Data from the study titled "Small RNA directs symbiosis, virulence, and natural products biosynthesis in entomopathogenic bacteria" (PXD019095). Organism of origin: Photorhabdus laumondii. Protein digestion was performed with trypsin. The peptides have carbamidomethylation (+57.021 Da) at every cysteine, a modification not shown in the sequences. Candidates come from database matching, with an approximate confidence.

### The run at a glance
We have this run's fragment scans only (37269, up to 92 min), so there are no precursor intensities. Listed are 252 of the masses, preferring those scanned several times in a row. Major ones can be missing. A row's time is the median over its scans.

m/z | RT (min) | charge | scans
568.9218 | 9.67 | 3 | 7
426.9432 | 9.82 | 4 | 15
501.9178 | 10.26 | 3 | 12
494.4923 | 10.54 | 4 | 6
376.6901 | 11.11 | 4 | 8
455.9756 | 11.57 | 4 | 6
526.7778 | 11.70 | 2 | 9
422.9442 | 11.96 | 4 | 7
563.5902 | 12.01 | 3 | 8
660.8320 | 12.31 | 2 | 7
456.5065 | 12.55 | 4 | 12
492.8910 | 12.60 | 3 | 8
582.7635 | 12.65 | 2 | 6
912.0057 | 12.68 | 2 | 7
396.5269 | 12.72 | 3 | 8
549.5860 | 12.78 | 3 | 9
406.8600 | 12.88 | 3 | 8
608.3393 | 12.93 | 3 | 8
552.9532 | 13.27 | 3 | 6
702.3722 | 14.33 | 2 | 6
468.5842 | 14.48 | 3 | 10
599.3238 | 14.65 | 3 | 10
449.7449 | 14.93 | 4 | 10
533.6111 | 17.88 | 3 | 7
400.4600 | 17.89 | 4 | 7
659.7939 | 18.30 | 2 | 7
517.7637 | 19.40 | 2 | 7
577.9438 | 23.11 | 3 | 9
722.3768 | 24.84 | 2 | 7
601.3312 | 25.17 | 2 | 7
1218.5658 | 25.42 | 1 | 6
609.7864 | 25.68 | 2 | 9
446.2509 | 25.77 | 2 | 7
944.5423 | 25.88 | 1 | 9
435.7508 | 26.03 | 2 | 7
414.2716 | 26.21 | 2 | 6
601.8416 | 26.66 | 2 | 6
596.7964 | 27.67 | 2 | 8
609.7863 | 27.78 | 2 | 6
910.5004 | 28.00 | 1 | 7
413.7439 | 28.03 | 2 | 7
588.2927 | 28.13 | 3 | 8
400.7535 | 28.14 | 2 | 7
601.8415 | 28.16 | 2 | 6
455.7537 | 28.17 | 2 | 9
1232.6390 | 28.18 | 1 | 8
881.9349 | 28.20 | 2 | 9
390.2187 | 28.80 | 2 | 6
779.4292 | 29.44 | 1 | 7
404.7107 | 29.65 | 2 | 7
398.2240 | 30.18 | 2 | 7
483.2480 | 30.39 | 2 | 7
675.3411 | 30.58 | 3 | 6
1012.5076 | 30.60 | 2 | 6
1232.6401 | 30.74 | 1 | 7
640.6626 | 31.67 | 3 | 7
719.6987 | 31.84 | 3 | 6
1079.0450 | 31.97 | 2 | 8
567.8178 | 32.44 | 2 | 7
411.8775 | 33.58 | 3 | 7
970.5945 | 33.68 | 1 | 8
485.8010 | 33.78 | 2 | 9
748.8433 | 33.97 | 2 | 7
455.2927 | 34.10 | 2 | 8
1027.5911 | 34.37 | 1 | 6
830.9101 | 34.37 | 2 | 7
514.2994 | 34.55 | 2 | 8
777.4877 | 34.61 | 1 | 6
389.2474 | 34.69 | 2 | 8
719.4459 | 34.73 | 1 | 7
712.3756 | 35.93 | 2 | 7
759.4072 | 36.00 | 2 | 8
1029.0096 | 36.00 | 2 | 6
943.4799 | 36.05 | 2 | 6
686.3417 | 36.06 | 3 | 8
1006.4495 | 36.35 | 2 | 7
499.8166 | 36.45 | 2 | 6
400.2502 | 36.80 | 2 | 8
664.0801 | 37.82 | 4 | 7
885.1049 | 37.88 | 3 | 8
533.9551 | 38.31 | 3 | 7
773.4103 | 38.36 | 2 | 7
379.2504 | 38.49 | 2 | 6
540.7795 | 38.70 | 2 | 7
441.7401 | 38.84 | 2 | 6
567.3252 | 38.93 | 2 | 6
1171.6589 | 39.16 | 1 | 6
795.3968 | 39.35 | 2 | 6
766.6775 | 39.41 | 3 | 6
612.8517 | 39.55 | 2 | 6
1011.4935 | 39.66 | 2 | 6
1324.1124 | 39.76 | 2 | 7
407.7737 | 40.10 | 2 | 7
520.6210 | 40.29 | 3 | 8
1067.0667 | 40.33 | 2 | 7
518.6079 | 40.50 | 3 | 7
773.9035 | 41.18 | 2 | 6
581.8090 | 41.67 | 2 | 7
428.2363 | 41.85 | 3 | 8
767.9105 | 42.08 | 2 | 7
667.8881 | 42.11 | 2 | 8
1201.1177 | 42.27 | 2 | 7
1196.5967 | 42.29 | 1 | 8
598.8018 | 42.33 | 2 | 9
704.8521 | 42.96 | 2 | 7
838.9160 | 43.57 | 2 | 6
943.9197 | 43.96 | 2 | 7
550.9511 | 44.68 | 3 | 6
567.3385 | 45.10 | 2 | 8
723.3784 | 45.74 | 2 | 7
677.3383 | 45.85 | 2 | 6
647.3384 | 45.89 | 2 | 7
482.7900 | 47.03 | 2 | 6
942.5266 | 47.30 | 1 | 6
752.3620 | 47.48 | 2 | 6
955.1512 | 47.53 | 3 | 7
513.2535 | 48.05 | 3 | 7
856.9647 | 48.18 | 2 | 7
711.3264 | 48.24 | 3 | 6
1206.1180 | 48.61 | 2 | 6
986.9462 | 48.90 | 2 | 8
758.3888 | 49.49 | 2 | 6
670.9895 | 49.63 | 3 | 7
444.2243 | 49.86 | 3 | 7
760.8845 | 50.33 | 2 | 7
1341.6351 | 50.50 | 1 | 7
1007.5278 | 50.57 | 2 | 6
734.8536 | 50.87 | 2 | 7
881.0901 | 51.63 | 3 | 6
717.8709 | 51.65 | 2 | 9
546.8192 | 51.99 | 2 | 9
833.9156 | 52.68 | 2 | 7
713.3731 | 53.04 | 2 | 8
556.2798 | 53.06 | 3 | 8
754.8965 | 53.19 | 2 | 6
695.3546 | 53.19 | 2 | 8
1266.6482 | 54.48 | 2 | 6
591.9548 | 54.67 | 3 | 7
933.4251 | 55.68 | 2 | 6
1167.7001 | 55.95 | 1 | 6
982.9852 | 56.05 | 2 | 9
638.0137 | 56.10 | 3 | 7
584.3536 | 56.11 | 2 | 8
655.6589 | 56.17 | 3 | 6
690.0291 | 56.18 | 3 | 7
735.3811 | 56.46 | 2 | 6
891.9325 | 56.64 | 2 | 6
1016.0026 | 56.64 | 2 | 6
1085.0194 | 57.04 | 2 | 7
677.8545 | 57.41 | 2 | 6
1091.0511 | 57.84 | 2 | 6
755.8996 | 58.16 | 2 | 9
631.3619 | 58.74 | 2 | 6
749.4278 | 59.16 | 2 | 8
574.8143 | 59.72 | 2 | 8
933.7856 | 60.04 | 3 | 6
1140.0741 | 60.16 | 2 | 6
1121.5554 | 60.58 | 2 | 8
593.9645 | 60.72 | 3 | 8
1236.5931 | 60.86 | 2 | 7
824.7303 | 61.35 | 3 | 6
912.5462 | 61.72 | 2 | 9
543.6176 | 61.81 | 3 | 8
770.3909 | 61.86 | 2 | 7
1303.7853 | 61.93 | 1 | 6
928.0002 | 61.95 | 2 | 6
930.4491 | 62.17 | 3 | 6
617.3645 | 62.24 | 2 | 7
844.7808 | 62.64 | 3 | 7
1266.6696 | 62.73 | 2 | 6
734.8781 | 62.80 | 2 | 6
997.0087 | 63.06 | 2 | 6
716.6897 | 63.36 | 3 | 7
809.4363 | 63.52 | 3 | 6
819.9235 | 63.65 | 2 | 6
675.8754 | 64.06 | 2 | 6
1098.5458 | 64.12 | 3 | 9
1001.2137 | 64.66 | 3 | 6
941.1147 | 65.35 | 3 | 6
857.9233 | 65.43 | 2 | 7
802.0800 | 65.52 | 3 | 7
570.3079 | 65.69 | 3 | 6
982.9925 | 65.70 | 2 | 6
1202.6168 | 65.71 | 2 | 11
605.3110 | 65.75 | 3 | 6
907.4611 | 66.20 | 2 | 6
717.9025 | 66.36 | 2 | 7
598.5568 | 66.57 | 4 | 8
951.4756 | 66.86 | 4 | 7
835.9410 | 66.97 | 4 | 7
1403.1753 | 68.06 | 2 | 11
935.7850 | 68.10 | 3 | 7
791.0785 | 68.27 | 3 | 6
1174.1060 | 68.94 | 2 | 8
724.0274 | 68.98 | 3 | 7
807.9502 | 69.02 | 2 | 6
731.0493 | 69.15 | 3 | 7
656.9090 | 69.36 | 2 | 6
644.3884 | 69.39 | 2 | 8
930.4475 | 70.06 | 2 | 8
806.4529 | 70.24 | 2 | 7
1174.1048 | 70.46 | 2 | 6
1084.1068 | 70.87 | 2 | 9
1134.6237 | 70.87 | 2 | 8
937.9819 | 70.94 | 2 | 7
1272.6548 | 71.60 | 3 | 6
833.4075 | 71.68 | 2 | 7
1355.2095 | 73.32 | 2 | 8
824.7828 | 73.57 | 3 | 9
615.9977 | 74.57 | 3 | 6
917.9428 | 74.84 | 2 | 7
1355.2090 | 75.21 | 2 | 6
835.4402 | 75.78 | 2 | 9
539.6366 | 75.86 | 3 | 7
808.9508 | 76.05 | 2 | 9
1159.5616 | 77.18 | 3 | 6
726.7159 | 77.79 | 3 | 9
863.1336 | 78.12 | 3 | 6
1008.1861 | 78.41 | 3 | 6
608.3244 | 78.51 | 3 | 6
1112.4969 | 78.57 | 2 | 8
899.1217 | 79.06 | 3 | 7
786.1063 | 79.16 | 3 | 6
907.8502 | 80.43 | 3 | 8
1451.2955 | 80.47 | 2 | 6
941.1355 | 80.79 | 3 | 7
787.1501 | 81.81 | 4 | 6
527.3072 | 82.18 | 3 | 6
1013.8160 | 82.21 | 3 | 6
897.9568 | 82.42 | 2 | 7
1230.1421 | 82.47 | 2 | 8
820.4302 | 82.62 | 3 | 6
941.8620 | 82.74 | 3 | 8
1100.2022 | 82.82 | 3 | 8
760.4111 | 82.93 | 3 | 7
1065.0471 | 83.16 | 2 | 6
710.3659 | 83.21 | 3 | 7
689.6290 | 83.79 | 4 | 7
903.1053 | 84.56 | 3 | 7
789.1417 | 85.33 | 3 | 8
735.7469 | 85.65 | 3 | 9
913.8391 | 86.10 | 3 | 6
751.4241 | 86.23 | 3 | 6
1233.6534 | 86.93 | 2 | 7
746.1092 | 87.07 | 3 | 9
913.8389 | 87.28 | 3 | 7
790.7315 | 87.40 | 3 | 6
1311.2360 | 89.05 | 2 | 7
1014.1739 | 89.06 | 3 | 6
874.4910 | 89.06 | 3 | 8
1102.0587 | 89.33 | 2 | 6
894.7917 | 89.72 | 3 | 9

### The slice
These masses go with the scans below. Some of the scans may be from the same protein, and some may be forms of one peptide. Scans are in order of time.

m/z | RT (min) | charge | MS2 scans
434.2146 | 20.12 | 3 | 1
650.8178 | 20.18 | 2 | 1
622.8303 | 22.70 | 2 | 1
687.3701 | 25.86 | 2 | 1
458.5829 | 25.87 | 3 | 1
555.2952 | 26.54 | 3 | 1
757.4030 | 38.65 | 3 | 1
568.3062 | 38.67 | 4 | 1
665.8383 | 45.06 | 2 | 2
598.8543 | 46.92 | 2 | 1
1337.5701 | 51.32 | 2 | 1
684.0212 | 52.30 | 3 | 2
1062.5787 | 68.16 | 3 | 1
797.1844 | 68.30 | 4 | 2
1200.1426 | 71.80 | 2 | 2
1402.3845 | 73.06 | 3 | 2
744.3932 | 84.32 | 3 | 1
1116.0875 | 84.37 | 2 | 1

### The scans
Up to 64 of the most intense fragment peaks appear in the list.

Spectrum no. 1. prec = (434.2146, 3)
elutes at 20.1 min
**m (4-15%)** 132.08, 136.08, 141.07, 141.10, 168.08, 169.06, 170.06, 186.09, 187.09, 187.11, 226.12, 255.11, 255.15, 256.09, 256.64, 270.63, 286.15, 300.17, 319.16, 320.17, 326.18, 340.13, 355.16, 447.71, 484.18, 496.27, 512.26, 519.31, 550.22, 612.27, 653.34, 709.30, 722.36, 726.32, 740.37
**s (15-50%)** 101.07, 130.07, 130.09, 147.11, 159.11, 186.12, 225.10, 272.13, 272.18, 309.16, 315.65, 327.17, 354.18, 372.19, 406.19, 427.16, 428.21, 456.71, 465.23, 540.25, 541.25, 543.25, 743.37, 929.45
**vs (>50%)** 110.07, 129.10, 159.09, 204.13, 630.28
ID: QGSVWLSHSDGK
Match confidence: very strong, 99%
Other contenders: none
Protein: PhzF family phenazine biosynthesis isomerase (GPY51_20220, A0A6L9JP26)
Peak assignments: y(1)+ 147.11, y(2)+ 204.13, y(3)+ 319.16, y(4)+ 406.19, y(5)+ 543.25, y(5)++ 272.13, y(6)+ 630.28, y(6)++ 315.65, y(7)+ 743.37, y(8)+ 929.45, y(8)++ 465.23, b(2)+ 186.09, b(4)+ 372.19, y(1)-H2O+ 129.10, y(1)-NH3+ 130.09, y(2)-H2O+ 186.12, y(2)-NH3+ 187.11, y(6)-H2O+ 612.27, y(8)-NH3++ 456.71, b(2)-H2O+ 168.08, b(2)-NH3+ 169.06, b(3)-H2O+ 255.11, b(3)-NH3+ 256.09, b(4)-H2O+ 354.18, b(4)-NH3+ 355.16, b(5)-H2O+ 540.25, b(5)-NH3+ 541.25, b(6)-H2O+ 653.34, b(7)-H2O+ 740.37, a(1)+ 101.07, parent-H2O+++ 428.21, internal-SH 225.10, internal-WL-CO 272.18, internal-VW 286.15, internal-WL 300.17, internal-HSD 340.13, internal-SHSD 427.16, Imm-H 110.07, Imm-W 159.09

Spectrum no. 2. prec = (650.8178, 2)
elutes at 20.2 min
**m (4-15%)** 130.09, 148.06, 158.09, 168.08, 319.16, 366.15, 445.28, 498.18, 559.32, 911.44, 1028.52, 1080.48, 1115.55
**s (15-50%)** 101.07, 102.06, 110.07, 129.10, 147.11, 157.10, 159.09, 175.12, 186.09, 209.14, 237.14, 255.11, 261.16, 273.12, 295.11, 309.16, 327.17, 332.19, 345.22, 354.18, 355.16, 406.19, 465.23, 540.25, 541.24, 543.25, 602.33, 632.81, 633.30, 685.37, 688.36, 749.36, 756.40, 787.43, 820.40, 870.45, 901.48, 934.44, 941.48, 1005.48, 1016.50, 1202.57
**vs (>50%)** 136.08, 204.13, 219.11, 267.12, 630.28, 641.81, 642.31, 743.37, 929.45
Same neutral mass as scan 1, in a different charge state and at about the same time. Shared peaks include that scan's y(2)+, y(3)+, y(4)+, y(5)+, y(6)+, y(7)+, y(8)+ and y(8)++.
ID: QGSVWLSHSDGK
Match confidence: very strong, 99%
Other contenders: none
Protein: PhzF family phenazine biosynthesis isomerase (GPY51_20220, A0A6L9JP26)
Peak assignments: y(1)+ 147.11, y(2)+ 204.13, y(3)+ 319.16, y(4)+ 406.19, y(5)+ 543.25, y(6)+ 630.28, y(7)+ 743.37, y(8)+ 929.45, y(8)++ 465.23, y(9)+ 1028.52, y(10)+ 1115.55, b(2)+ 186.09, b(3)+ 273.12, y(1)-H2O+ 129.10, y(1)-NH3+ 130.09, y(8)-H2O+ 911.44, b(2)-H2O+ 168.08, b(3)-H2O+ 255.11, b(4)-H2O+ 354.18, b(4)-NH3+ 355.16, b(5)-NH3+ 541.24, b(10)-NH3+ 1080.48, a(1)+ 101.07, a(2)+ 158.09, parent-H2O++ 641.81, parent-NH3++ 642.31, Imm-H 110.07, Imm-W 159.09
Probable second peptide in the scan: YMANAM[Oxidation]GAEGIR, 2+, precursor 650.29. Ions: y(1)+ 175.12, b(2)+ 295.11, y(3)+ 345.22, b(3)+ 366.15, y(6)+ 602.33, y(7)+ 749.36, y(8)+ 820.40, y(9)+ 934.44, y(10)+ 1005.48

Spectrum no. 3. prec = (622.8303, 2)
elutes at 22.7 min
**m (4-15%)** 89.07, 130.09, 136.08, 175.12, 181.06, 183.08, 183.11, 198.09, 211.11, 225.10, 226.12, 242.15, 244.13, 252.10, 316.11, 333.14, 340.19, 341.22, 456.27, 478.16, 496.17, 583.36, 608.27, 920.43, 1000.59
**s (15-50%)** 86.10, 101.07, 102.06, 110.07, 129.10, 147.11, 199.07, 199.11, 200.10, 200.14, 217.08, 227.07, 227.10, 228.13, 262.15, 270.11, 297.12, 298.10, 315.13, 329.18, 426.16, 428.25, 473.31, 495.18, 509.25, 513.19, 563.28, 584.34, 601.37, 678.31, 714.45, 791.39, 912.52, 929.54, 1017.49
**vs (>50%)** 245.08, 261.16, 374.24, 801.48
ID: EDAQSIQVINK
Match confidence: very strong, 99%
Other contenders: none
Protein: Post-segregation antitoxin CcdA (GPY51_06465, A0A6L9JK65)
Peak assignments: y(1)+ 147.11, y(2)+ 261.16, y(3)+ 374.24, y(4)+ 473.31, y(5)+ 601.37, y(6)+ 714.45, y(7)+ 801.48, y(8)+ 929.54, y(9)+ 1000.59, b(2)+ 245.08, b(3)+ 316.11, y(1)-H2O+ 129.10, y(1)-NH3+ 130.09, y(2)-NH3+ 244.13, y(5)-NH3+ 584.34, y(8)-NH3+ 912.52, b(2)-H2O+ 227.07, b(3)-H2O+ 298.10, b(4)-H2O+ 426.16, b(5)-H2O+ 513.19, a(1)+ 102.06, a(2)+ 217.08, internal-AQ 200.10, internal-QV-CO 200.14, internal-QV 228.13, internal-IQ 242.15, internal-DAQ 315.13, internal-QSI 329.18, internal-IQV 341.22, internal-SIQV 428.25, Imm-L/I 86.10, Imm-Q 101.07

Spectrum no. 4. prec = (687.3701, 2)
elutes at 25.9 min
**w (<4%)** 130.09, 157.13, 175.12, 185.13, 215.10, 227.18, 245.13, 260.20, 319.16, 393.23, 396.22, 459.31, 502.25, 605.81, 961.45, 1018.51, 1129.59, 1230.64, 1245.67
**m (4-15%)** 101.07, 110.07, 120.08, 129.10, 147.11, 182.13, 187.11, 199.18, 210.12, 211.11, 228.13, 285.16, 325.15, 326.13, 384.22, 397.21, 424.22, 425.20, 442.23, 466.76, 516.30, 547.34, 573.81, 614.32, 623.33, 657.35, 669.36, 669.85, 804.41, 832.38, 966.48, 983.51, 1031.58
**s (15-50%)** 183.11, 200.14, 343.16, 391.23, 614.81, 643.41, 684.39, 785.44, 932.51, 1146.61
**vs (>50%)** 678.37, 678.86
ID: QVDVFTHRPFK
Match confidence: very strong, 99%
Other contenders: none
Protein: PhzF family phenazine biosynthesis isomerase (GPY51_20220, A0A6L9JP26)
Peak assignments: y(1)+ 147.11, y(3)+ 391.23, y(4)+ 547.34, y(5)+ 684.39, y(6)+ 785.44, y(6)++ 393.23, y(7)+ 932.51, y(7)++ 466.76, y(8)+ 1031.58, y(8)++ 516.30, y(9)+ 1146.61, y(9)++ 573.81, y(10)+ 1245.67, b(2)+ 228.13, b(3)+ 343.16, b(4)+ 442.23, b(8)+ 983.51, b(10)++ 614.32, y(1)-H2O+ 129.10, y(1)-NH3+ 130.09, y(6)-H2O++ 384.22, y(9)-NH3+ 1129.59, b(2)-H2O+ 210.12, b(2)-NH3+ 211.11, b(3)-H2O+ 325.15, b(3)-NH3+ 326.13, b(4)-H2O+ 424.22, b(4)-NH3+ 425.20, b(8)-NH3+ 966.48, b(10)-NH3++ 605.81, a(1)+ 101.07, a(2)+ 200.14, parent-H2O++ 678.37, parent-NH3++ 678.86, internal-VD-CO 187.11, internal-VD 215.10, internal-PF 245.13, Imm-H 110.07, Imm-F 120.08, b(10)++ isotope 614.81

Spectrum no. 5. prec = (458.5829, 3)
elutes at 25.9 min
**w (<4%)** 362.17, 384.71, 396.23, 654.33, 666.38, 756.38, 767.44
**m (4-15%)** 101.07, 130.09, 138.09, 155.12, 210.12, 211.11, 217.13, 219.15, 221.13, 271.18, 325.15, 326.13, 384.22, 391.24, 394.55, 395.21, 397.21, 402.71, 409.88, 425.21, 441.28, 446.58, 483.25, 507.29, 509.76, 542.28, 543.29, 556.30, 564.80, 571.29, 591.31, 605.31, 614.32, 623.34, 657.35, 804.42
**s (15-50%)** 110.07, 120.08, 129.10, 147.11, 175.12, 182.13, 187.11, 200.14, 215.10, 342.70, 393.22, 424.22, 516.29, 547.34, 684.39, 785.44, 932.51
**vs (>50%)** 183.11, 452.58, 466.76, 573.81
Same neutral mass as scan 4, at another charge and at about the same time. The peaks in common include scan 4's y(4)+, y(5)+, y(6)+, y(6)++, y(7)+, y(7)++, y(8)++ and y(9)++.
ID: QVDVFTHRPFK
Match confidence: very strong, 99%
Other contenders: none
Protein: PhzF family phenazine biosynthesis isomerase (GPY51_20220, A0A6L9JP26)
Peak assignments: y(1)+ 147.11, y(3)+ 391.24, y(4)+ 547.34, y(5)+ 684.39, y(5)++ 342.70, y(6)+ 785.44, y(6)++ 393.22, y(7)+ 932.51, y(7)++ 466.76, y(8)++ 516.29, y(9)++ 573.81, y(10)++ 623.34, b(10)++ 614.32, y(1)-H2O+ 129.10, y(1)-NH3+ 130.09, y(6)-H2O+ 767.44, y(6)-H2O++ 384.22, y(6)-NH3++ 384.71, y(8)-H2O++ 507.29, y(9)-H2O++ 564.80, b(2)-H2O+ 210.12, b(2)-NH3+ 211.11, b(3)-H2O+ 325.15, b(3)-NH3+ 326.13, b(4)-H2O+ 424.22, b(5)-H2O+ 571.29, b(8)-H2O++ 483.25, b(10)-H2O++ 605.31, a(1)+ 101.07, a(2)+ 200.14, parent-H2O+++ 452.58, internal-VD-CO 187.11, internal-VD 215.10, internal-DVF 362.17, internal-THR 395.21, internal-FTHR 542.28, Imm-H 110.07, Imm-F 120.08

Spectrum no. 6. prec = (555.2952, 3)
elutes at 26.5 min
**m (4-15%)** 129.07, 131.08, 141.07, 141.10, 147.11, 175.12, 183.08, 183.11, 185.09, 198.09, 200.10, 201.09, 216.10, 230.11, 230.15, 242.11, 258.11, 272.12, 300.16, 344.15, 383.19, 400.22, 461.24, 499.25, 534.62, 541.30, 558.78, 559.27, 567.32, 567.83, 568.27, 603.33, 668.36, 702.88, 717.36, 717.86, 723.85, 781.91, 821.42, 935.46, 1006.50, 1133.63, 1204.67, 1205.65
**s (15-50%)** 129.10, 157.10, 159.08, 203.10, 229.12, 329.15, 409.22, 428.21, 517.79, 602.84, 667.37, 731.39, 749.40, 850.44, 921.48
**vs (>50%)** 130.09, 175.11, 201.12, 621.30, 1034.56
ID: TTGAEAVLATKPDYAR
Match confidence: very strong, 99%
Other contenders: none
Protein: PhzF family phenazine biosynthesis isomerase (GPY51_20220, A0A6L9JP26)
Peak assignments: y(1)+ 175.12, y(3)+ 409.22, y(5)+ 621.30, y(6)+ 749.40, y(7)+ 850.44, y(8)+ 921.48, y(8)++ 461.24, y(9)+ 1034.56, y(9)++ 517.79, y(10)+ 1133.63, y(10)++ 567.32, y(11)+ 1204.67, y(11)++ 602.84, y(12)++ 667.37, y(13)++ 702.88, y(14)++ 731.39, y(15)++ 781.91, b(2)+ 203.10, b(2)-H2O+ 185.09, b(3)-H2O+ 242.11, a(2)+ 175.11, internal-GA 129.07, internal-TG-CO 131.08, internal-TG-H2O 141.07, internal-TG 159.08, internal-AE-H2O 183.08, internal-AE 201.09, internal-TGA 230.11, internal-TK 230.15, internal-GAE 258.11, internal-AEA 272.12, internal-EAV 300.16, internal-GAEA 329.15, y(10)++ isotope 567.83

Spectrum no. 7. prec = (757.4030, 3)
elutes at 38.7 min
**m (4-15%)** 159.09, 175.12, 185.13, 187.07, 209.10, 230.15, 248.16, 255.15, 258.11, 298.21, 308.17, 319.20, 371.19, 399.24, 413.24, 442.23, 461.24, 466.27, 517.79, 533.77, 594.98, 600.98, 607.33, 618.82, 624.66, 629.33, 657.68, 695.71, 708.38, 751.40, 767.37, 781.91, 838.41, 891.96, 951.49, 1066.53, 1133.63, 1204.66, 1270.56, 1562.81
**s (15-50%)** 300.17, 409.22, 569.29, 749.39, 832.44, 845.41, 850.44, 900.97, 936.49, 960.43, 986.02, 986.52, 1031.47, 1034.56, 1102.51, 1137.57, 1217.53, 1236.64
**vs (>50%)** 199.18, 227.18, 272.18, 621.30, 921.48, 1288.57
Relative to scan 6, this peptide measures about 606.32 Da heavier. Shared peaks include scan 6's y(7)+, y(8)+, y(8)++, y(9)+, y(9)++, y(10)+, y(11)+ and y(15)++.
ID: WIVAHTTGAEAVLATKPDYAR
Match confidence: very strong, 99%
Other contenders: none
Protein: PhzF family phenazine biosynthesis isomerase (GPY51_20220, A0A6L9JP26)
Peak assignments: y(1)+ 175.12, y(3)+ 409.22, y(5)+ 621.30, y(6)+ 749.39, y(7)+ 850.44, y(8)+ 921.48, y(8)++ 461.24, y(9)+ 1034.56, y(9)++ 517.79, y(10)+ 1133.63, y(11)+ 1204.66, y(15)+ 1562.81, y(15)++ 781.91, y(16)++ 832.44, y(17)++ 900.97, y(18)++ 936.49, y(18)+++ 624.66, y(19)++ 986.02, y(19)+++ 657.68, b(2)+ 300.17, b(3)+ 399.24, b(5)+ 607.33, b(6)+ 708.38, b(10)+ 1066.53, b(10)++ 533.77, b(11)+ 1137.57, b(11)++ 569.29, b(12)+ 1236.64, b(12)++ 618.82, y(17)-H2O++ 891.96, a(2)+ 272.18, parent-H2O+++ 751.40, internal-LA 185.13, internal-AH 209.10, internal-TK 230.15, internal-GAE 258.11, internal-VAH 308.17, internal-AEAV 371.19, internal-TKPD 442.23, Imm-W 159.09, y(19)++ isotope 986.52
Probable second peptide in the scan: LIADAADSEYFATK, 2+, precursor 757.87. Ions: b(2)+ 227.18, y(2)+ 248.16, b(3)+ 298.21, y(3)+ 319.20, b(4)+ 413.24, y(4)+ 466.27, y(5)+ 629.33, y(7)+ 845.41, y(8)+ 960.43, y(9)+ 1031.47, y(10)+ 1102.51, y(11)+ 1217.53, y(12)+ 1288.57

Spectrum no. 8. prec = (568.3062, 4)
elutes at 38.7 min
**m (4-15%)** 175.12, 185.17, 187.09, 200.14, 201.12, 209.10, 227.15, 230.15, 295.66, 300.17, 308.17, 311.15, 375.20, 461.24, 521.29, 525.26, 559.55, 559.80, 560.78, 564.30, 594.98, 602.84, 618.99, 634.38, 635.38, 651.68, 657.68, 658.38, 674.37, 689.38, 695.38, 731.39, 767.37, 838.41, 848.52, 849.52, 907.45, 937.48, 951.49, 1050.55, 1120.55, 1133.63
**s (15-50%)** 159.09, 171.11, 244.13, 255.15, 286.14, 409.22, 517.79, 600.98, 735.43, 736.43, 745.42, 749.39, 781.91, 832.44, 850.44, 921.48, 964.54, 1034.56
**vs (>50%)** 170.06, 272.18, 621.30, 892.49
Same neutral mass as scan 7, in a different charge state and at about the same time. The peaks in common include scan 7's y(8)+, y(8)++, y(9)+, y(9)++, y(10)+, y(15)++, y(16)++ and y(19)+++.
ID: WIVAHTTGAEAVLATKPDYAR
Match confidence: very strong, 99%
Other contenders: none
Protein: PhzF family phenazine biosynthesis isomerase (GPY51_20220, A0A6L9JP26)
Peak assignments: y(1)+ 175.12, y(3)+ 409.22, y(5)+ 621.30, y(5)++ 311.15, y(6)+ 749.39, y(6)++ 375.20, y(7)+ 850.44, y(8)+ 921.48, y(8)++ 461.24, y(9)+ 1034.56, y(9)++ 517.79, y(10)+ 1133.63, y(11)++ 602.84, y(14)++ 731.39, y(15)++ 781.91, y(16)++ 832.44, y(17)+++ 600.98, y(19)+++ 657.68, y(20)+++ 695.38, b(2)+ 300.17, a(2)+ 272.18, internal-AH 209.10, internal-TK 230.15, internal-VAH 308.17, Imm-W 159.09
Probable second peptide in the scan: GLDITITTTAK, 2+, precursor 567.32. Ions: b(2)+ 171.11, b(3)+ 286.14, y(5)+ 521.29, y(6)+ 634.38, y(7)+ 735.43, y(8)+ 848.52

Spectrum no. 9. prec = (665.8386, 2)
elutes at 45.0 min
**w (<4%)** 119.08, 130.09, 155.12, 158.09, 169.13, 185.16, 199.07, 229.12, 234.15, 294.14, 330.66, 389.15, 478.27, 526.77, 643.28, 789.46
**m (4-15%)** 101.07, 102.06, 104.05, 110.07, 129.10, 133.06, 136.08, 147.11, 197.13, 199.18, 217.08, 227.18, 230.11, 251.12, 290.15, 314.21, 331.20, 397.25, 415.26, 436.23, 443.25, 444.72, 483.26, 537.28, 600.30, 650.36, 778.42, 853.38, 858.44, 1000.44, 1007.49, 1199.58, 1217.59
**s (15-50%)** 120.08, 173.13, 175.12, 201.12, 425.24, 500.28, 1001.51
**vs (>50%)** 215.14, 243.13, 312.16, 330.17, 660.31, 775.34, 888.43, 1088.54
ID: LESILDCPLDR
Match confidence: very strong, 99%
Other contenders: none
Protein: PhzF family phenazine biosynthesis isomerase (GPY51_20220, A0A6L9JP26)
Peak assignments: y(1)+ 175.12, y(2)+ 290.15, y(4)+ 500.28, y(5)+ 660.31, y(5)++ 330.66, y(6)+ 775.34, y(7)+ 888.43, y(7)++ 444.72, y(8)+ 1001.51, y(9)+ 1088.54, y(10)+ 1217.59, b(2)+ 243.13, b(3)+ 330.17, b(4)+ 443.25, y(1)-NH3+ 158.09, y(4)-NH3+ 483.26, y(5)-NH3+ 643.28, y(10)-H2O+ 1199.58, b(3)-H2O+ 312.16, b(4)-H2O+ 425.24, a(2)+ 215.14, a(4)+ 415.26, internal-SI-CO 173.13, internal-ES-H2O 199.07, internal-IL-CO 199.18, internal-SI 201.12, internal-ES 217.08, internal-IL 227.18, internal-LD 229.12, internal-SIL 314.21, internal-LDC 389.15, Imm-E 102.06

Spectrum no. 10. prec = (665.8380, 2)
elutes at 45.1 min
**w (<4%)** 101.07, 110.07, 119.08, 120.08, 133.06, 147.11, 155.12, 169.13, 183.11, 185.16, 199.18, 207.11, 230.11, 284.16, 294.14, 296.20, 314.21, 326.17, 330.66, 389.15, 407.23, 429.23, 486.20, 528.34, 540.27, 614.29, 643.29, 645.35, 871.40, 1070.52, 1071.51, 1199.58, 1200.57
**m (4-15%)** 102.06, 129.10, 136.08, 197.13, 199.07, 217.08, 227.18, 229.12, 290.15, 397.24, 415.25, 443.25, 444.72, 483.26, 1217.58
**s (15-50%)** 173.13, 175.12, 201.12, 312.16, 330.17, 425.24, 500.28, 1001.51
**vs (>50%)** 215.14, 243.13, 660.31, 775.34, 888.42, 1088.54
The same precursor as scan 9 and at about the same time. Shared peaks include that scan's y(5)+, y(5)++, y(6)+, y(7)+, y(7)++, y(8)+, y(9)+ and y(10)+.
ID: LESILDCPLDR
Match confidence: very strong, 99%
Other contenders: none
Protein: PhzF family phenazine biosynthesis isomerase (GPY51_20220, A0A6L9JP26)
Peak assignments: y(1)+ 175.12, y(2)+ 290.15, y(4)+ 500.28, y(5)+ 660.31, y(5)++ 330.66, y(6)+ 775.34, y(7)+ 888.42, y(7)++ 444.72, y(8)+ 1001.51, y(9)+ 1088.54, y(10)+ 1217.58, b(2)+ 243.13, b(3)+ 330.17, b(4)+ 443.25, y(4)-NH3+ 483.26, y(5)-NH3+ 643.29, y(7)-NH3+ 871.40, y(9)-H2O+ 1070.52, y(9)-NH3+ 1071.51, y(10)-NH3+ 1200.57, b(3)-H2O+ 312.16, b(4)-H2O+ 425.24, a(2)+ 215.14, a(4)+ 415.25, internal-SI-CO 173.13, internal-SI-H2O 183.11, internal-ES-H2O 199.07, internal-IL-CO 199.18, internal-SI 201.12, internal-ES 217.08, internal-IL 227.18, internal-LD 229.12, internal-SIL-H2O 296.20, internal-SIL 314.21, internal-PLD 326.17, internal-LDC 389.15, internal-SILD 429.23, internal-LDCP 486.20, Imm-E 102.06

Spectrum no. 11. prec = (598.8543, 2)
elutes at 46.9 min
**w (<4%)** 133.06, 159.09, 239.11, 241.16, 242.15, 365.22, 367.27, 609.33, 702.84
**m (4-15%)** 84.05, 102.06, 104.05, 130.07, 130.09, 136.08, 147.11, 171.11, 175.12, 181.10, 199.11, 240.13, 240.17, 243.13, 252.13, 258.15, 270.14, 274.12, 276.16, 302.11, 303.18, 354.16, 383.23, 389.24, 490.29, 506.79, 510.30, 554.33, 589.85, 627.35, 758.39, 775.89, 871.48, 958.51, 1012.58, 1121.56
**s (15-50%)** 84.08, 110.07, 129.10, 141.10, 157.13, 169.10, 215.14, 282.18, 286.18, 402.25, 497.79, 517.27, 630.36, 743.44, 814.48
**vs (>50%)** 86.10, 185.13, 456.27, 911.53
ID: ALTPALIDVGAR
Match confidence: very strong, 99%
Other contenders: none
Protein: PhzF family phenazine biosynthesis isomerase (GPY51_20220, A0A6L9JP26)
Peak assignments: y(1)+ 175.12, y(3)+ 303.18, y(4)+ 402.25, y(5)+ 517.27, y(6)+ 630.36, y(7)+ 743.44, y(8)+ 814.48, y(9)+ 911.53, y(9)++ 456.27, y(10)+ 1012.58, y(10)++ 506.79, b(2)+ 185.13, b(3)+ 286.18, b(4)+ 383.23, y(10)-H2O++ 497.79, y(11)-H2O++ 554.33, b(4)-H2O+ 365.22, a(2)+ 157.13, parent-H2O++ 589.85, internal-PA-CO 141.10, internal-PA 169.10, internal-TP-CO 171.11, internal-TP-H2O 181.10, internal-TP 199.11, internal-LT 215.14, internal-TPA-H2O 252.13, internal-TPA 270.14, internal-PAL 282.18, internal-PALID 510.30, Imm-L/I 86.10
Probable second peptide in the scan: IEKDWYSLMHTIEK, 3+, precursor 598.30. Ions: y(1)+ 147.11, b(2)+ 243.13, y(2)+ 276.16, y(3)+ 389.24, y(4)+ 490.29, y(5)+ 627.35, y(6)+ 758.39, y(7)+ 871.48, y(8)+ 958.51, y(9)+ 1121.56

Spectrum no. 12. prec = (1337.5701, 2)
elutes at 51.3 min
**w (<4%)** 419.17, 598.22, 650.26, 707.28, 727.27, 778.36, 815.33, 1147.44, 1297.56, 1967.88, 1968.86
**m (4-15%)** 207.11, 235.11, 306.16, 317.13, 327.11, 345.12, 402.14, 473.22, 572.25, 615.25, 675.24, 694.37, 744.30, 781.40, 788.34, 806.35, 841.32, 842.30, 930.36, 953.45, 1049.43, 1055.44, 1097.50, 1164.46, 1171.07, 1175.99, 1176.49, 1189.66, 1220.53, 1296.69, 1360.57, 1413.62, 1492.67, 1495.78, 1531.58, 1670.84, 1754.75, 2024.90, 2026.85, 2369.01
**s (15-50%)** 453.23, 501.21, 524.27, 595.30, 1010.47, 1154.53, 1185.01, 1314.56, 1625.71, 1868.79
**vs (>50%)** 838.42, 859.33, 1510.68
ID: SFAPSCGVNEDPVCGSGN[Deamidated]GSVAAFMR
Match confidence: very strong, 99%
Other contenders: none
Protein: PhzF family phenazine biosynthesis isomerase (GPY51_20220, A0A6L9JP26)
Peak assignments: y(3)+ 453.23, y(4)+ 524.27, y(5)+ 595.30, y(6)+ 694.37, y(7)+ 781.40, y(8)+ 838.42, y(9)+ 953.45, y(10)+ 1010.47, y(11)+ 1097.50, y(12)+ 1154.53, y(13)+ 1314.56, y(14)+ 1413.62, y(15)+ 1510.68, y(16)+ 1625.71, y(17)+ 1754.75, y(18)+ 1868.79, y(20)+ 2024.90, y(23)++ 1185.01, y(24)++ 1220.53, b(2)+ 235.11, b(6)+ 650.26, b(7)+ 707.28, b(8)+ 806.35, b(10)+ 1049.43, b(11)+ 1164.46, y(15)-H2O+ 1492.67, y(23)-H2O++ 1175.99, y(23)-NH3++ 1176.49, b(8)-H2O+ 788.34, b(11)-NH3+ 1147.44, a(2)+ 207.11, a(8)+ 778.36, internal-CGV 317.13, internal-PSC-H2O 327.11, internal-PSC 345.12, internal-PSCG 402.14, internal-PSCGV 501.21, internal-PSCGVN 615.25

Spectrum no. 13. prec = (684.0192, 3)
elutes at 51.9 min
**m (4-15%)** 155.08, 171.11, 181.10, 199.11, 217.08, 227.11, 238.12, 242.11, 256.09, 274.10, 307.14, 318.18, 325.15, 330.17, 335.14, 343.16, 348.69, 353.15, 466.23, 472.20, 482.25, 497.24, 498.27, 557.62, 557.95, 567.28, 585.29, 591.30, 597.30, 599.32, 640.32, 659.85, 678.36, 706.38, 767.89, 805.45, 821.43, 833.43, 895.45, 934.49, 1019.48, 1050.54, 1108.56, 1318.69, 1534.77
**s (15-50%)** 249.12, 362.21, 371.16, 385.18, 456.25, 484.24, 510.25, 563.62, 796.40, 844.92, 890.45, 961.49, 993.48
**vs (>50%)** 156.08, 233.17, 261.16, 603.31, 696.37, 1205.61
ID: IFTPGSELPFAGHPTIGTAH
Match confidence: very strong, 99%
Other contenders: none
Protein: PhzF family phenazine biosynthesis isomerase (GPY51_20220, A0A6L9JP26)
Peak assignments: y(1)+ 156.08, y(2)+ 227.11, y(4)+ 385.18, y(5)+ 498.27, y(6)+ 599.32, y(7)+ 696.37, y(7)++ 348.69, y(8)+ 833.43, y(9)+ 890.45, y(10)+ 961.49, y(11)+ 1108.56, y(12)+ 1205.61, y(13)+ 1318.69, y(13)++ 659.85, y(15)+ 1534.77, y(15)++ 767.89, y(16)++ 796.40, y(17)++ 844.92, y(17)+++ 563.62, y(18)++ 895.45, y(18)+++ 597.30, b(2)+ 261.16, b(3)+ 362.21, a(2)+ 233.17, internal-PG 155.08, internal-IG 171.11, internal-TP-H2O 181.10, internal-TP 199.11, internal-SE 217.08, internal-PGS 242.11, internal-FT 249.12, internal-GSE-H2O 256.09, internal-GSE 274.10, internal-SEL 330.17, internal-TPGS 343.16, internal-PGSE 371.16, internal-PGSEL 484.24, internal-PFAGH 510.25

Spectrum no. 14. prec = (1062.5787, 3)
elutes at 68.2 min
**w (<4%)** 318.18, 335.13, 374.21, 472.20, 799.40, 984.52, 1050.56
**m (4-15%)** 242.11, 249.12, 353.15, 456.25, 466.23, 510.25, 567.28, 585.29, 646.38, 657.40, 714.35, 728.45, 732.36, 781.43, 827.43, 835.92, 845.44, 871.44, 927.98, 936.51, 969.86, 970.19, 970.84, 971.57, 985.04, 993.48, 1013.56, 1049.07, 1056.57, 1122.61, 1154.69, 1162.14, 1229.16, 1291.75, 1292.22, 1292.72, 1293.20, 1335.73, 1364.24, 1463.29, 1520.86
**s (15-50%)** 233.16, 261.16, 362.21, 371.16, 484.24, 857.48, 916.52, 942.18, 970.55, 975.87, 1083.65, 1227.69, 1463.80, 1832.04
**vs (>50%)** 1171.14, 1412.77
Compared with scan 13, the neutral mass is about 1135.68 Da heavier. The peaks in common include scan 13's b(2)+ and b(3)+. Moved by the same mass, divided by the ion's charge: scan 13's y(1)+ to 1291.75 (y(12)+ here), y(4)+ to 1520.86 (y(15)+ here), y(7)+ to 1832.04 (y(18)+ here), y(7)++ to 916.52 (y(18)++ here), y(13)++ to 1227.69 (y(24)++ here).
ID: IFTPGSELPFAGHPTIGTAHALLEAGLIQAR
Match confidence: very strong, 99%
Other contenders: none
Protein: PhzF family phenazine biosynthesis isomerase (GPY51_20220, A0A6L9JP26)
Peak assignments: y(3)+ 374.21, y(6)+ 657.40, y(7)+ 728.45, y(8)+ 857.48, y(10)+ 1083.65, y(11)+ 1154.69, y(12)+ 1291.75, y(12)++ 646.38, y(15)+ 1520.86, y(18)+ 1832.04, y(18)++ 916.52, y(20)++ 1013.56, y(21)++ 1049.07, y(22)++ 1122.61, y(23)++ 1171.14, y(24)++ 1227.69, y(26)++ 1335.73, y(27)++ 1364.24, y(28)++ 1412.77, y(28)+++ 942.18, y(29)++ 1463.29, y(29)+++ 975.87, b(2)+ 261.16, b(3)+ 362.21, b(7)+ 732.36, b(8)+ 845.44, y(23)-H2O++ 1162.14, b(7)-H2O+ 714.35, b(8)-H2O+ 827.43, a(2)+ 233.16, parent-H2O+++ 1056.57, internal-PGS 242.11, internal-FT 249.12, internal-PGSE 371.16, internal-PGSEL 484.24, internal-PFAGH 510.25, y(29)++ isotope 1463.80

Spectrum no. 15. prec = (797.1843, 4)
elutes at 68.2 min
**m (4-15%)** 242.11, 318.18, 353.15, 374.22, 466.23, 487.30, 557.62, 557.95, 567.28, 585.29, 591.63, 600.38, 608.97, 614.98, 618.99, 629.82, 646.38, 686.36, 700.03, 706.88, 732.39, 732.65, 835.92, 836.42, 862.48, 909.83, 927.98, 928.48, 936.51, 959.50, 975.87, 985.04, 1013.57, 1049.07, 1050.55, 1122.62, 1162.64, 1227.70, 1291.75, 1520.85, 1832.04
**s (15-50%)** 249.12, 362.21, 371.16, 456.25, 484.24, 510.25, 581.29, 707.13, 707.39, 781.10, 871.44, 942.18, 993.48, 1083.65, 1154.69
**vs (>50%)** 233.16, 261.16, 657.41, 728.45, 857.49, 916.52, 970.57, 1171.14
Same neutral mass as scan 14, in a different charge state and at about the same time. The peaks in common include that scan's y(18)++, y(20)++, y(21)++, y(22)++, y(23)++, y(24)++, y(28)+++ and y(29)+++.
ID: IFTPGSELPFAGHPTIGTAHALLEAGLIQAR
Match confidence: very strong, 99%
Other contenders: none
Protein: PhzF family phenazine biosynthesis isomerase (GPY51_20220, A0A6L9JP26)
Peak assignments: y(3)+ 374.22, y(4)+ 487.30, y(5)+ 600.38, y(6)+ 657.41, y(7)+ 728.45, y(8)+ 857.49, y(9)+ 970.57, y(10)+ 1083.65, y(11)+ 1154.69, y(12)+ 1291.75, y(12)++ 646.38, y(15)+ 1520.85, y(18)+ 1832.04, y(18)++ 916.52, y(20)++ 1013.57, y(21)++ 1049.07, y(22)++ 1122.62, y(23)++ 1171.14, y(23)+++ 781.10, y(24)++ 1227.70, y(27)+++ 909.83, y(28)+++ 942.18, y(28)++++ 706.88, y(29)+++ 975.87, b(2)+ 261.16, b(3)+ 362.21, y(23)-NH3++ 1162.64, a(2)+ 233.16, internal-PGS 242.11, internal-FT 249.12, internal-PGSE 371.16, internal-PGSEL 484.24, internal-PFAGH 510.25, internal-PGSELP 581.29, y(28)++++ isotope 707.13, y(28)++++ 2nd isotope 707.39

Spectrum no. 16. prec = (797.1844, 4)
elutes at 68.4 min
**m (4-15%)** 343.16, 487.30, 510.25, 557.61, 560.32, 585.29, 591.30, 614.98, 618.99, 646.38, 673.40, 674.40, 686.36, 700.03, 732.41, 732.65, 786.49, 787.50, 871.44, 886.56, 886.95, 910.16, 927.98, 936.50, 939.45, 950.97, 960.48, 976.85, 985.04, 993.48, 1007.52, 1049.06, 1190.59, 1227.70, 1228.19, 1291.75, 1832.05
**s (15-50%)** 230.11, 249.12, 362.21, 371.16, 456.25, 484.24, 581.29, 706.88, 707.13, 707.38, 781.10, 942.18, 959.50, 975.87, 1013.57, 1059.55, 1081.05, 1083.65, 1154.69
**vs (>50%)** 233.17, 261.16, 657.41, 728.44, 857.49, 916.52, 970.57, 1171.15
Same precursor as scan 15 and at about the same time. Shared peaks include scan 15's y(18)+, y(18)++, y(20)++, y(23)++, y(23)+++, y(28)+++, y(28)++++ and y(29)+++.
ID: IFTPGSELPFAGHPTIGTAHALLEAGLIQAR
Match confidence: very strong, 99%
Other contenders: none
Protein: PhzF family phenazine biosynthesis isomerase (GPY51_20220, A0A6L9JP26)
Peak assignments: y(4)+ 487.30, y(6)+ 657.41, y(7)+ 728.44, y(8)+ 857.49, y(9)+ 970.57, y(10)+ 1083.65, y(11)+ 1154.69, y(12)+ 1291.75, y(12)++ 646.38, y(18)+ 1832.05, y(18)++ 916.52, y(20)++ 1013.57, y(23)++ 1171.15, y(23)+++ 781.10, y(28)+++ 942.18, y(28)++++ 706.88, y(29)+++ 975.87, b(2)+ 261.16, b(3)+ 362.21, b(20)-H2O++ 1007.52, a(2)+ 233.17, internal-GTA 230.11, internal-FT 249.12, internal-TPGS 343.16, internal-PGSE 371.16, internal-PGSEL 484.24, internal-PFAGH 510.25, internal-PGSELP 581.29, y(28)++++ isotope 707.13, y(28)++++ 2nd isotope 707.38

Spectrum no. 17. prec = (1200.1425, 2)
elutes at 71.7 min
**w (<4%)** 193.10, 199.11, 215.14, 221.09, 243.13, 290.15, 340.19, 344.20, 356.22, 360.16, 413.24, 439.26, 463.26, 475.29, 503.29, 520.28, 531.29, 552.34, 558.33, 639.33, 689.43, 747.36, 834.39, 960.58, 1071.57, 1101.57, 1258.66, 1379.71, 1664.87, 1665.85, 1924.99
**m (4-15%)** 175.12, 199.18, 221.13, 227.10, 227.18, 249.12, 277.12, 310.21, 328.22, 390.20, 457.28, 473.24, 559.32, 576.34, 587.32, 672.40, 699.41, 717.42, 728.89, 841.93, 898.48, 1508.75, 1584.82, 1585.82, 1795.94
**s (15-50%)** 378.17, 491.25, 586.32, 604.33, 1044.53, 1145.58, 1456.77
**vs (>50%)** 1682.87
ID: LITFELPEPTITPLSSEQIDR
Match confidence: very strong, 99%
Other contenders: none
Protein: PhzF family phenazine biosynthesis isomerase (GPY51_20220, A0A6L9JP26)
Peak assignments: y(1)+ 175.12, y(2)+ 290.15, y(4)+ 531.29, y(6)+ 747.36, y(7)+ 834.39, y(9)+ 1044.53, y(10)+ 1145.58, y(11)+ 1258.66, y(13)+ 1456.77, y(13)++ 728.89, y(14)+ 1585.82, y(15)+ 1682.87, y(15)++ 841.93, y(16)+ 1795.94, y(16)++ 898.48, y(17)+ 1924.99, b(2)+ 227.18, b(3)+ 328.22, b(4)+ 475.29, b(5)+ 604.33, b(6)+ 717.42, b(3)-H2O+ 310.21, b(4)-H2O+ 457.28, b(5)-H2O+ 586.32, b(6)-H2O+ 699.41, a(2)+ 199.18, a(5)+ 576.34, a(6)+ 689.43, internal-PT 199.11, internal-IT 215.14, internal-TF-CO 221.13, internal-PE 227.10, internal-EL 243.13, internal-TF 249.12, internal-FE 277.12, internal-ELP 340.19, internal-TFE-H2O 360.16, internal-TFE 378.17, internal-FEL 390.20, internal-PTIT 413.24, internal-ITFE 491.25, internal-PEPTIT 639.33, b(5)-H2O+ isotope 587.32

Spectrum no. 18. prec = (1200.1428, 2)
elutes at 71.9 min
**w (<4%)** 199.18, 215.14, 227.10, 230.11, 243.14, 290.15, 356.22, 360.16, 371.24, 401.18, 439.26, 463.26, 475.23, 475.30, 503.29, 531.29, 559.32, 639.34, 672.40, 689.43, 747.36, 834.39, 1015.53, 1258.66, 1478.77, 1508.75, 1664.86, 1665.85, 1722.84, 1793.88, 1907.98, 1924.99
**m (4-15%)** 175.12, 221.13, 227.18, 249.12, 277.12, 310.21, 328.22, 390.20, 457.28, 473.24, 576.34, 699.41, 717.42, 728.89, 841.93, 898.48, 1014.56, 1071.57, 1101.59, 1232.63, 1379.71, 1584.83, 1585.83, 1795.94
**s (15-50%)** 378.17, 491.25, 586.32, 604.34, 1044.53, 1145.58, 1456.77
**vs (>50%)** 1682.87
Same precursor as scan 17 and at about the same time. Shared peaks include that scan's y(11)+, y(13)+, y(13)++, y(15)+, y(15)++, y(16)+, y(16)++ and y(17)+.
ID: LITFELPEPTITPLSSEQIDR
Match confidence: very strong, 99%
Other contenders: none
Protein: PhzF family phenazine biosynthesis isomerase (GPY51_20220, A0A6L9JP26)
Peak assignments: y(2)+ 290.15, y(4)+ 531.29, y(6)+ 747.36, y(7)+ 834.39, y(9)+ 1044.53, y(10)+ 1145.58, y(11)+ 1258.66, y(13)+ 1456.77, y(13)++ 728.89, y(15)+ 1682.87, y(15)++ 841.93, y(16)+ 1795.94, y(16)++ 898.48, y(17)+ 1924.99, b(2)+ 227.18, b(3)+ 328.22, b(5)+ 604.34, b(6)+ 717.42, y(15)-H2O+ 1664.86, y(15)-NH3+ 1665.85, y(17)-NH3+ 1907.98, b(3)-H2O+ 310.21, b(4)-H2O+ 457.28, b(5)-H2O+ 586.32, b(6)-H2O+ 699.41, a(5)+ 576.34, a(6)+ 689.43, internal-IT 215.14, internal-TF-CO 221.13, internal-PE 227.10, internal-EL 243.14, internal-TF 249.12, internal-FE 277.12, internal-TFE-H2O 360.16, internal-TFE 378.17, internal-FEL 390.20, internal-ITFE 491.25, internal-PEPTIT 639.34

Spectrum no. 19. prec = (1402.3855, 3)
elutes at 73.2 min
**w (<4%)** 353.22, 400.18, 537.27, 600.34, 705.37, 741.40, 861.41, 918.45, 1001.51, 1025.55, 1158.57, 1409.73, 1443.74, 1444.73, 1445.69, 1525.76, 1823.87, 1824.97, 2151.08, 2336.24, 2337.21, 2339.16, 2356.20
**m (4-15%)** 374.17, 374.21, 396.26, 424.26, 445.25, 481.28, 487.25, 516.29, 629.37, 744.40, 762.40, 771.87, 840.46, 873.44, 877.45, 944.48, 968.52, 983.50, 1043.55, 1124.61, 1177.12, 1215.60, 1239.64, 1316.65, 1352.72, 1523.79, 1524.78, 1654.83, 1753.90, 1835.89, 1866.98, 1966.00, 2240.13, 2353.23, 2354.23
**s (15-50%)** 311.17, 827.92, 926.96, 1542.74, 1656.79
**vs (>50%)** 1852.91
ID: no peptide assigned

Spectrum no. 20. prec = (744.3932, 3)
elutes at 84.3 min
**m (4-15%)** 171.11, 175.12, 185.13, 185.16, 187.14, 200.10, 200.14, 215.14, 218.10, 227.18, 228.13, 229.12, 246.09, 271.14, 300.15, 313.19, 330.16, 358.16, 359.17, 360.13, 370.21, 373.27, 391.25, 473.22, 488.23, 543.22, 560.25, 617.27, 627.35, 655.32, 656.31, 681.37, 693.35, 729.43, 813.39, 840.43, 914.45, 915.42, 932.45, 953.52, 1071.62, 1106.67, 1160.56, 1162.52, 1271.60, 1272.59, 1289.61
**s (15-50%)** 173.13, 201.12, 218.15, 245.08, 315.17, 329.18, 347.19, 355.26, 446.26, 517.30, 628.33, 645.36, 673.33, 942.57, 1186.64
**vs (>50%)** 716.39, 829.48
ID: SLNMNLSATLDELLAQAVEAK
Match confidence: very strong, 99%
Other contenders: none
Protein: Post-segregation antitoxin CcdA (GPY51_06465, A0A6L9JK65)
Peak assignments: y(2)+ 218.15, y(3)+ 347.19, y(4)+ 446.26, y(5)+ 517.30, y(6)+ 645.36, y(7)+ 716.39, y(8)+ 829.48, y(9)+ 942.57, y(10)+ 1071.62, y(11)+ 1186.64, b(2)+ 201.12, b(3)+ 315.17, b(5)+ 560.25, b(6)+ 673.33, b(9)+ 932.45, b(11)+ 1160.56, b(12)+ 1289.61, y(2)-H2O+ 200.14, y(3)-H2O+ 329.18, y(3)-NH3+ 330.16, y(6)-H2O+ 627.35, y(6)-NH3+ 628.33, b(5)-NH3+ 543.22, b(6)-H2O+ 655.32, b(6)-NH3+ 656.31, b(8)-H2O+ 813.39, b(9)-H2O+ 914.45, b(9)-NH3+ 915.42, b(12)-H2O+ 1271.60, b(12)-NH3+ 1272.59, a(2)+ 173.13, internal-AV 171.11, internal-LA 185.13, internal-TL-CO 187.14, internal-AQ 200.10, internal-TL 215.14, internal-NM-CO 218.10, internal-LL 227.18, internal-LN 228.13, internal-LD 229.12, internal-DE 245.08, internal-NM 246.09, internal-AQA 271.14, internal-AVE 300.15, internal-LAQ 313.19, internal-LDE 358.16, internal-LNM 359.17, internal-NMN 360.13, internal-AQAV 370.21, internal-LNMN 473.22

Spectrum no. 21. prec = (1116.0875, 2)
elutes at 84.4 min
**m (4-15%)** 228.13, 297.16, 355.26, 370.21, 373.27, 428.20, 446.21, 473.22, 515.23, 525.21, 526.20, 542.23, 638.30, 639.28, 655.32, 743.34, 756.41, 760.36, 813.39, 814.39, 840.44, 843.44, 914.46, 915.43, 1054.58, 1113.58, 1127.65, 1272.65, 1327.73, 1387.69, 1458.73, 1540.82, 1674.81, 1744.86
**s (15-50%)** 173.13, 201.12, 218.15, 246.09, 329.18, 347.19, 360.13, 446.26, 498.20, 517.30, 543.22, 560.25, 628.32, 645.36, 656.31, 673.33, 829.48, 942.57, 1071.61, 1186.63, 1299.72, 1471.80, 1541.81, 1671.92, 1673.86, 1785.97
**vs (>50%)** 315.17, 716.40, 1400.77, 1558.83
Same neutral mass as scan 20, at another charge and at about the same time. The peaks in common include scan 20's y(4)+, y(5)+, y(6)+, y(7)+, y(8)+, y(9)+, y(10)+ and y(11)+.
ID: SLNMNLSATLDELLAQAVEAK
Match confidence: very strong, 99%
Other contenders: none
Protein: Post-segregation antitoxin CcdA (GPY51_06465, A0A6L9JK65)
Peak assignments: y(2)+ 218.15, y(3)+ 347.19, y(4)+ 446.26, y(5)+ 517.30, y(6)+ 645.36, y(7)+ 716.40, y(8)+ 829.48, y(9)+ 942.57, y(10)+ 1071.61, y(11)+ 1186.63, y(12)+ 1299.72, y(13)+ 1400.77, y(14)+ 1471.80, y(15)+ 1558.83, y(16)+ 1671.92, b(2)+ 201.12, b(3)+ 315.17, b(4)+ 446.21, b(5)+ 560.25, b(6)+ 673.33, b(7)+ 760.36, y(3)-H2O+ 329.18, y(10)-NH3+ 1054.58, y(15)-H2O+ 1540.82, y(15)-NH3+ 1541.81, b(3)-H2O+ 297.16, b(4)-H2O+ 428.20, b(5)-NH3+ 543.22, b(6)-H2O+ 655.32, b(6)-NH3+ 656.31, b(7)-NH3+ 743.34, b(8)-H2O+ 813.39, b(8)-NH3+ 814.39, b(9)-NH3+ 915.43, a(2)+ 173.13, internal-LN 228.13, internal-NM 246.09, internal-NMN 360.13, internal-AQAV 370.21, internal-LNMN 473.22

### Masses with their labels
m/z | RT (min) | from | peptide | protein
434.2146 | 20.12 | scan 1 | QGSVWLSHSDGK | PhzF family phenazine biosynthesis isomerase (A0A6L9JP26)
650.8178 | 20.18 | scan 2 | QGSVWLSHSDGK | PhzF family phenazine biosynthesis isomerase (A0A6L9JP26)
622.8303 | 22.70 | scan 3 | EDAQSIQVINK | Post-segregation antitoxin CcdA (A0A6L9JK65)
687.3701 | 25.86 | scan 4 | QVDVFTHRPFK | PhzF family phenazine biosynthesis isomerase (A0A6L9JP26)
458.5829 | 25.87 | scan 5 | QVDVFTHRPFK | PhzF family phenazine biosynthesis isomerase (A0A6L9JP26)
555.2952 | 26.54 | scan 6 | TTGAEAVLATKPDYAR | PhzF family phenazine biosynthesis isomerase (A0A6L9JP26)
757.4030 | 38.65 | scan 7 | WIVAHTTGAEAVLATKPDYAR | PhzF family phenazine biosynthesis isomerase (A0A6L9JP26)
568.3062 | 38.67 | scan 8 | WIVAHTTGAEAVLATKPDYAR | PhzF family phenazine biosynthesis isomerase (A0A6L9JP26)
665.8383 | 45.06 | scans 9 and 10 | LESILDCPLDR | PhzF family phenazine biosynthesis isomerase (A0A6L9JP26)
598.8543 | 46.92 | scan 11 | ALTPALIDVGAR | PhzF family phenazine biosynthesis isomerase (A0A6L9JP26)
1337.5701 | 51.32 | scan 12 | SFAPSCGVNEDPVCGSGN[Deamidated]GSVAAFMR | PhzF family phenazine biosynthesis isomerase (A0A6L9JP26)
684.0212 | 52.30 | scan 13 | IFTPGSELPFAGHPTIGTAH | PhzF family phenazine biosynthesis isomerase (A0A6L9JP26)
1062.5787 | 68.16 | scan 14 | IFTPGSELPFAGHPTIGTAHALLEAGLIQAR | PhzF family phenazine biosynthesis isomerase (A0A6L9JP26)
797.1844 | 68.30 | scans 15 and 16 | IFTPGSELPFAGHPTIGTAHALLEAGLIQAR | PhzF family phenazine biosynthesis isomerase (A0A6L9JP26)
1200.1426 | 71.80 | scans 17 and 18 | LITFELPEPTITPLSSEQIDR | PhzF family phenazine biosynthesis isomerase (A0A6L9JP26)
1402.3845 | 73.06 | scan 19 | unlabelled | -
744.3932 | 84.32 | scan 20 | SLNMNLSATLDELLAQAVEAK | Post-segregation antitoxin CcdA (A0A6L9JK65)
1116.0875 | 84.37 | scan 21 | SLNMNLSATLDELLAQAVEAK | Post-segregation antitoxin CcdA (A0A6L9JK65)

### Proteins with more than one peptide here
- Scans 1, 2, 4, 5, 6, 7, 8, 9, 10, 11, 12, 13, 14, 15, 16, 17 and 18: 10 peptides of PhzF family phenazine biosynthesis isomerase (GPY51_20220, A0A6L9JP26). These scans cover residues 8-18, 65-95, 121-185, 216-241 and 264-275 of its 292 residues.
- Scans 3, 20 and 21: 2 peptides of Post-segregation antitoxin CcdA (GPY51_06465, A0A6L9JK65). These scans cover residues 29-49 and 55-65 of its 82 residues.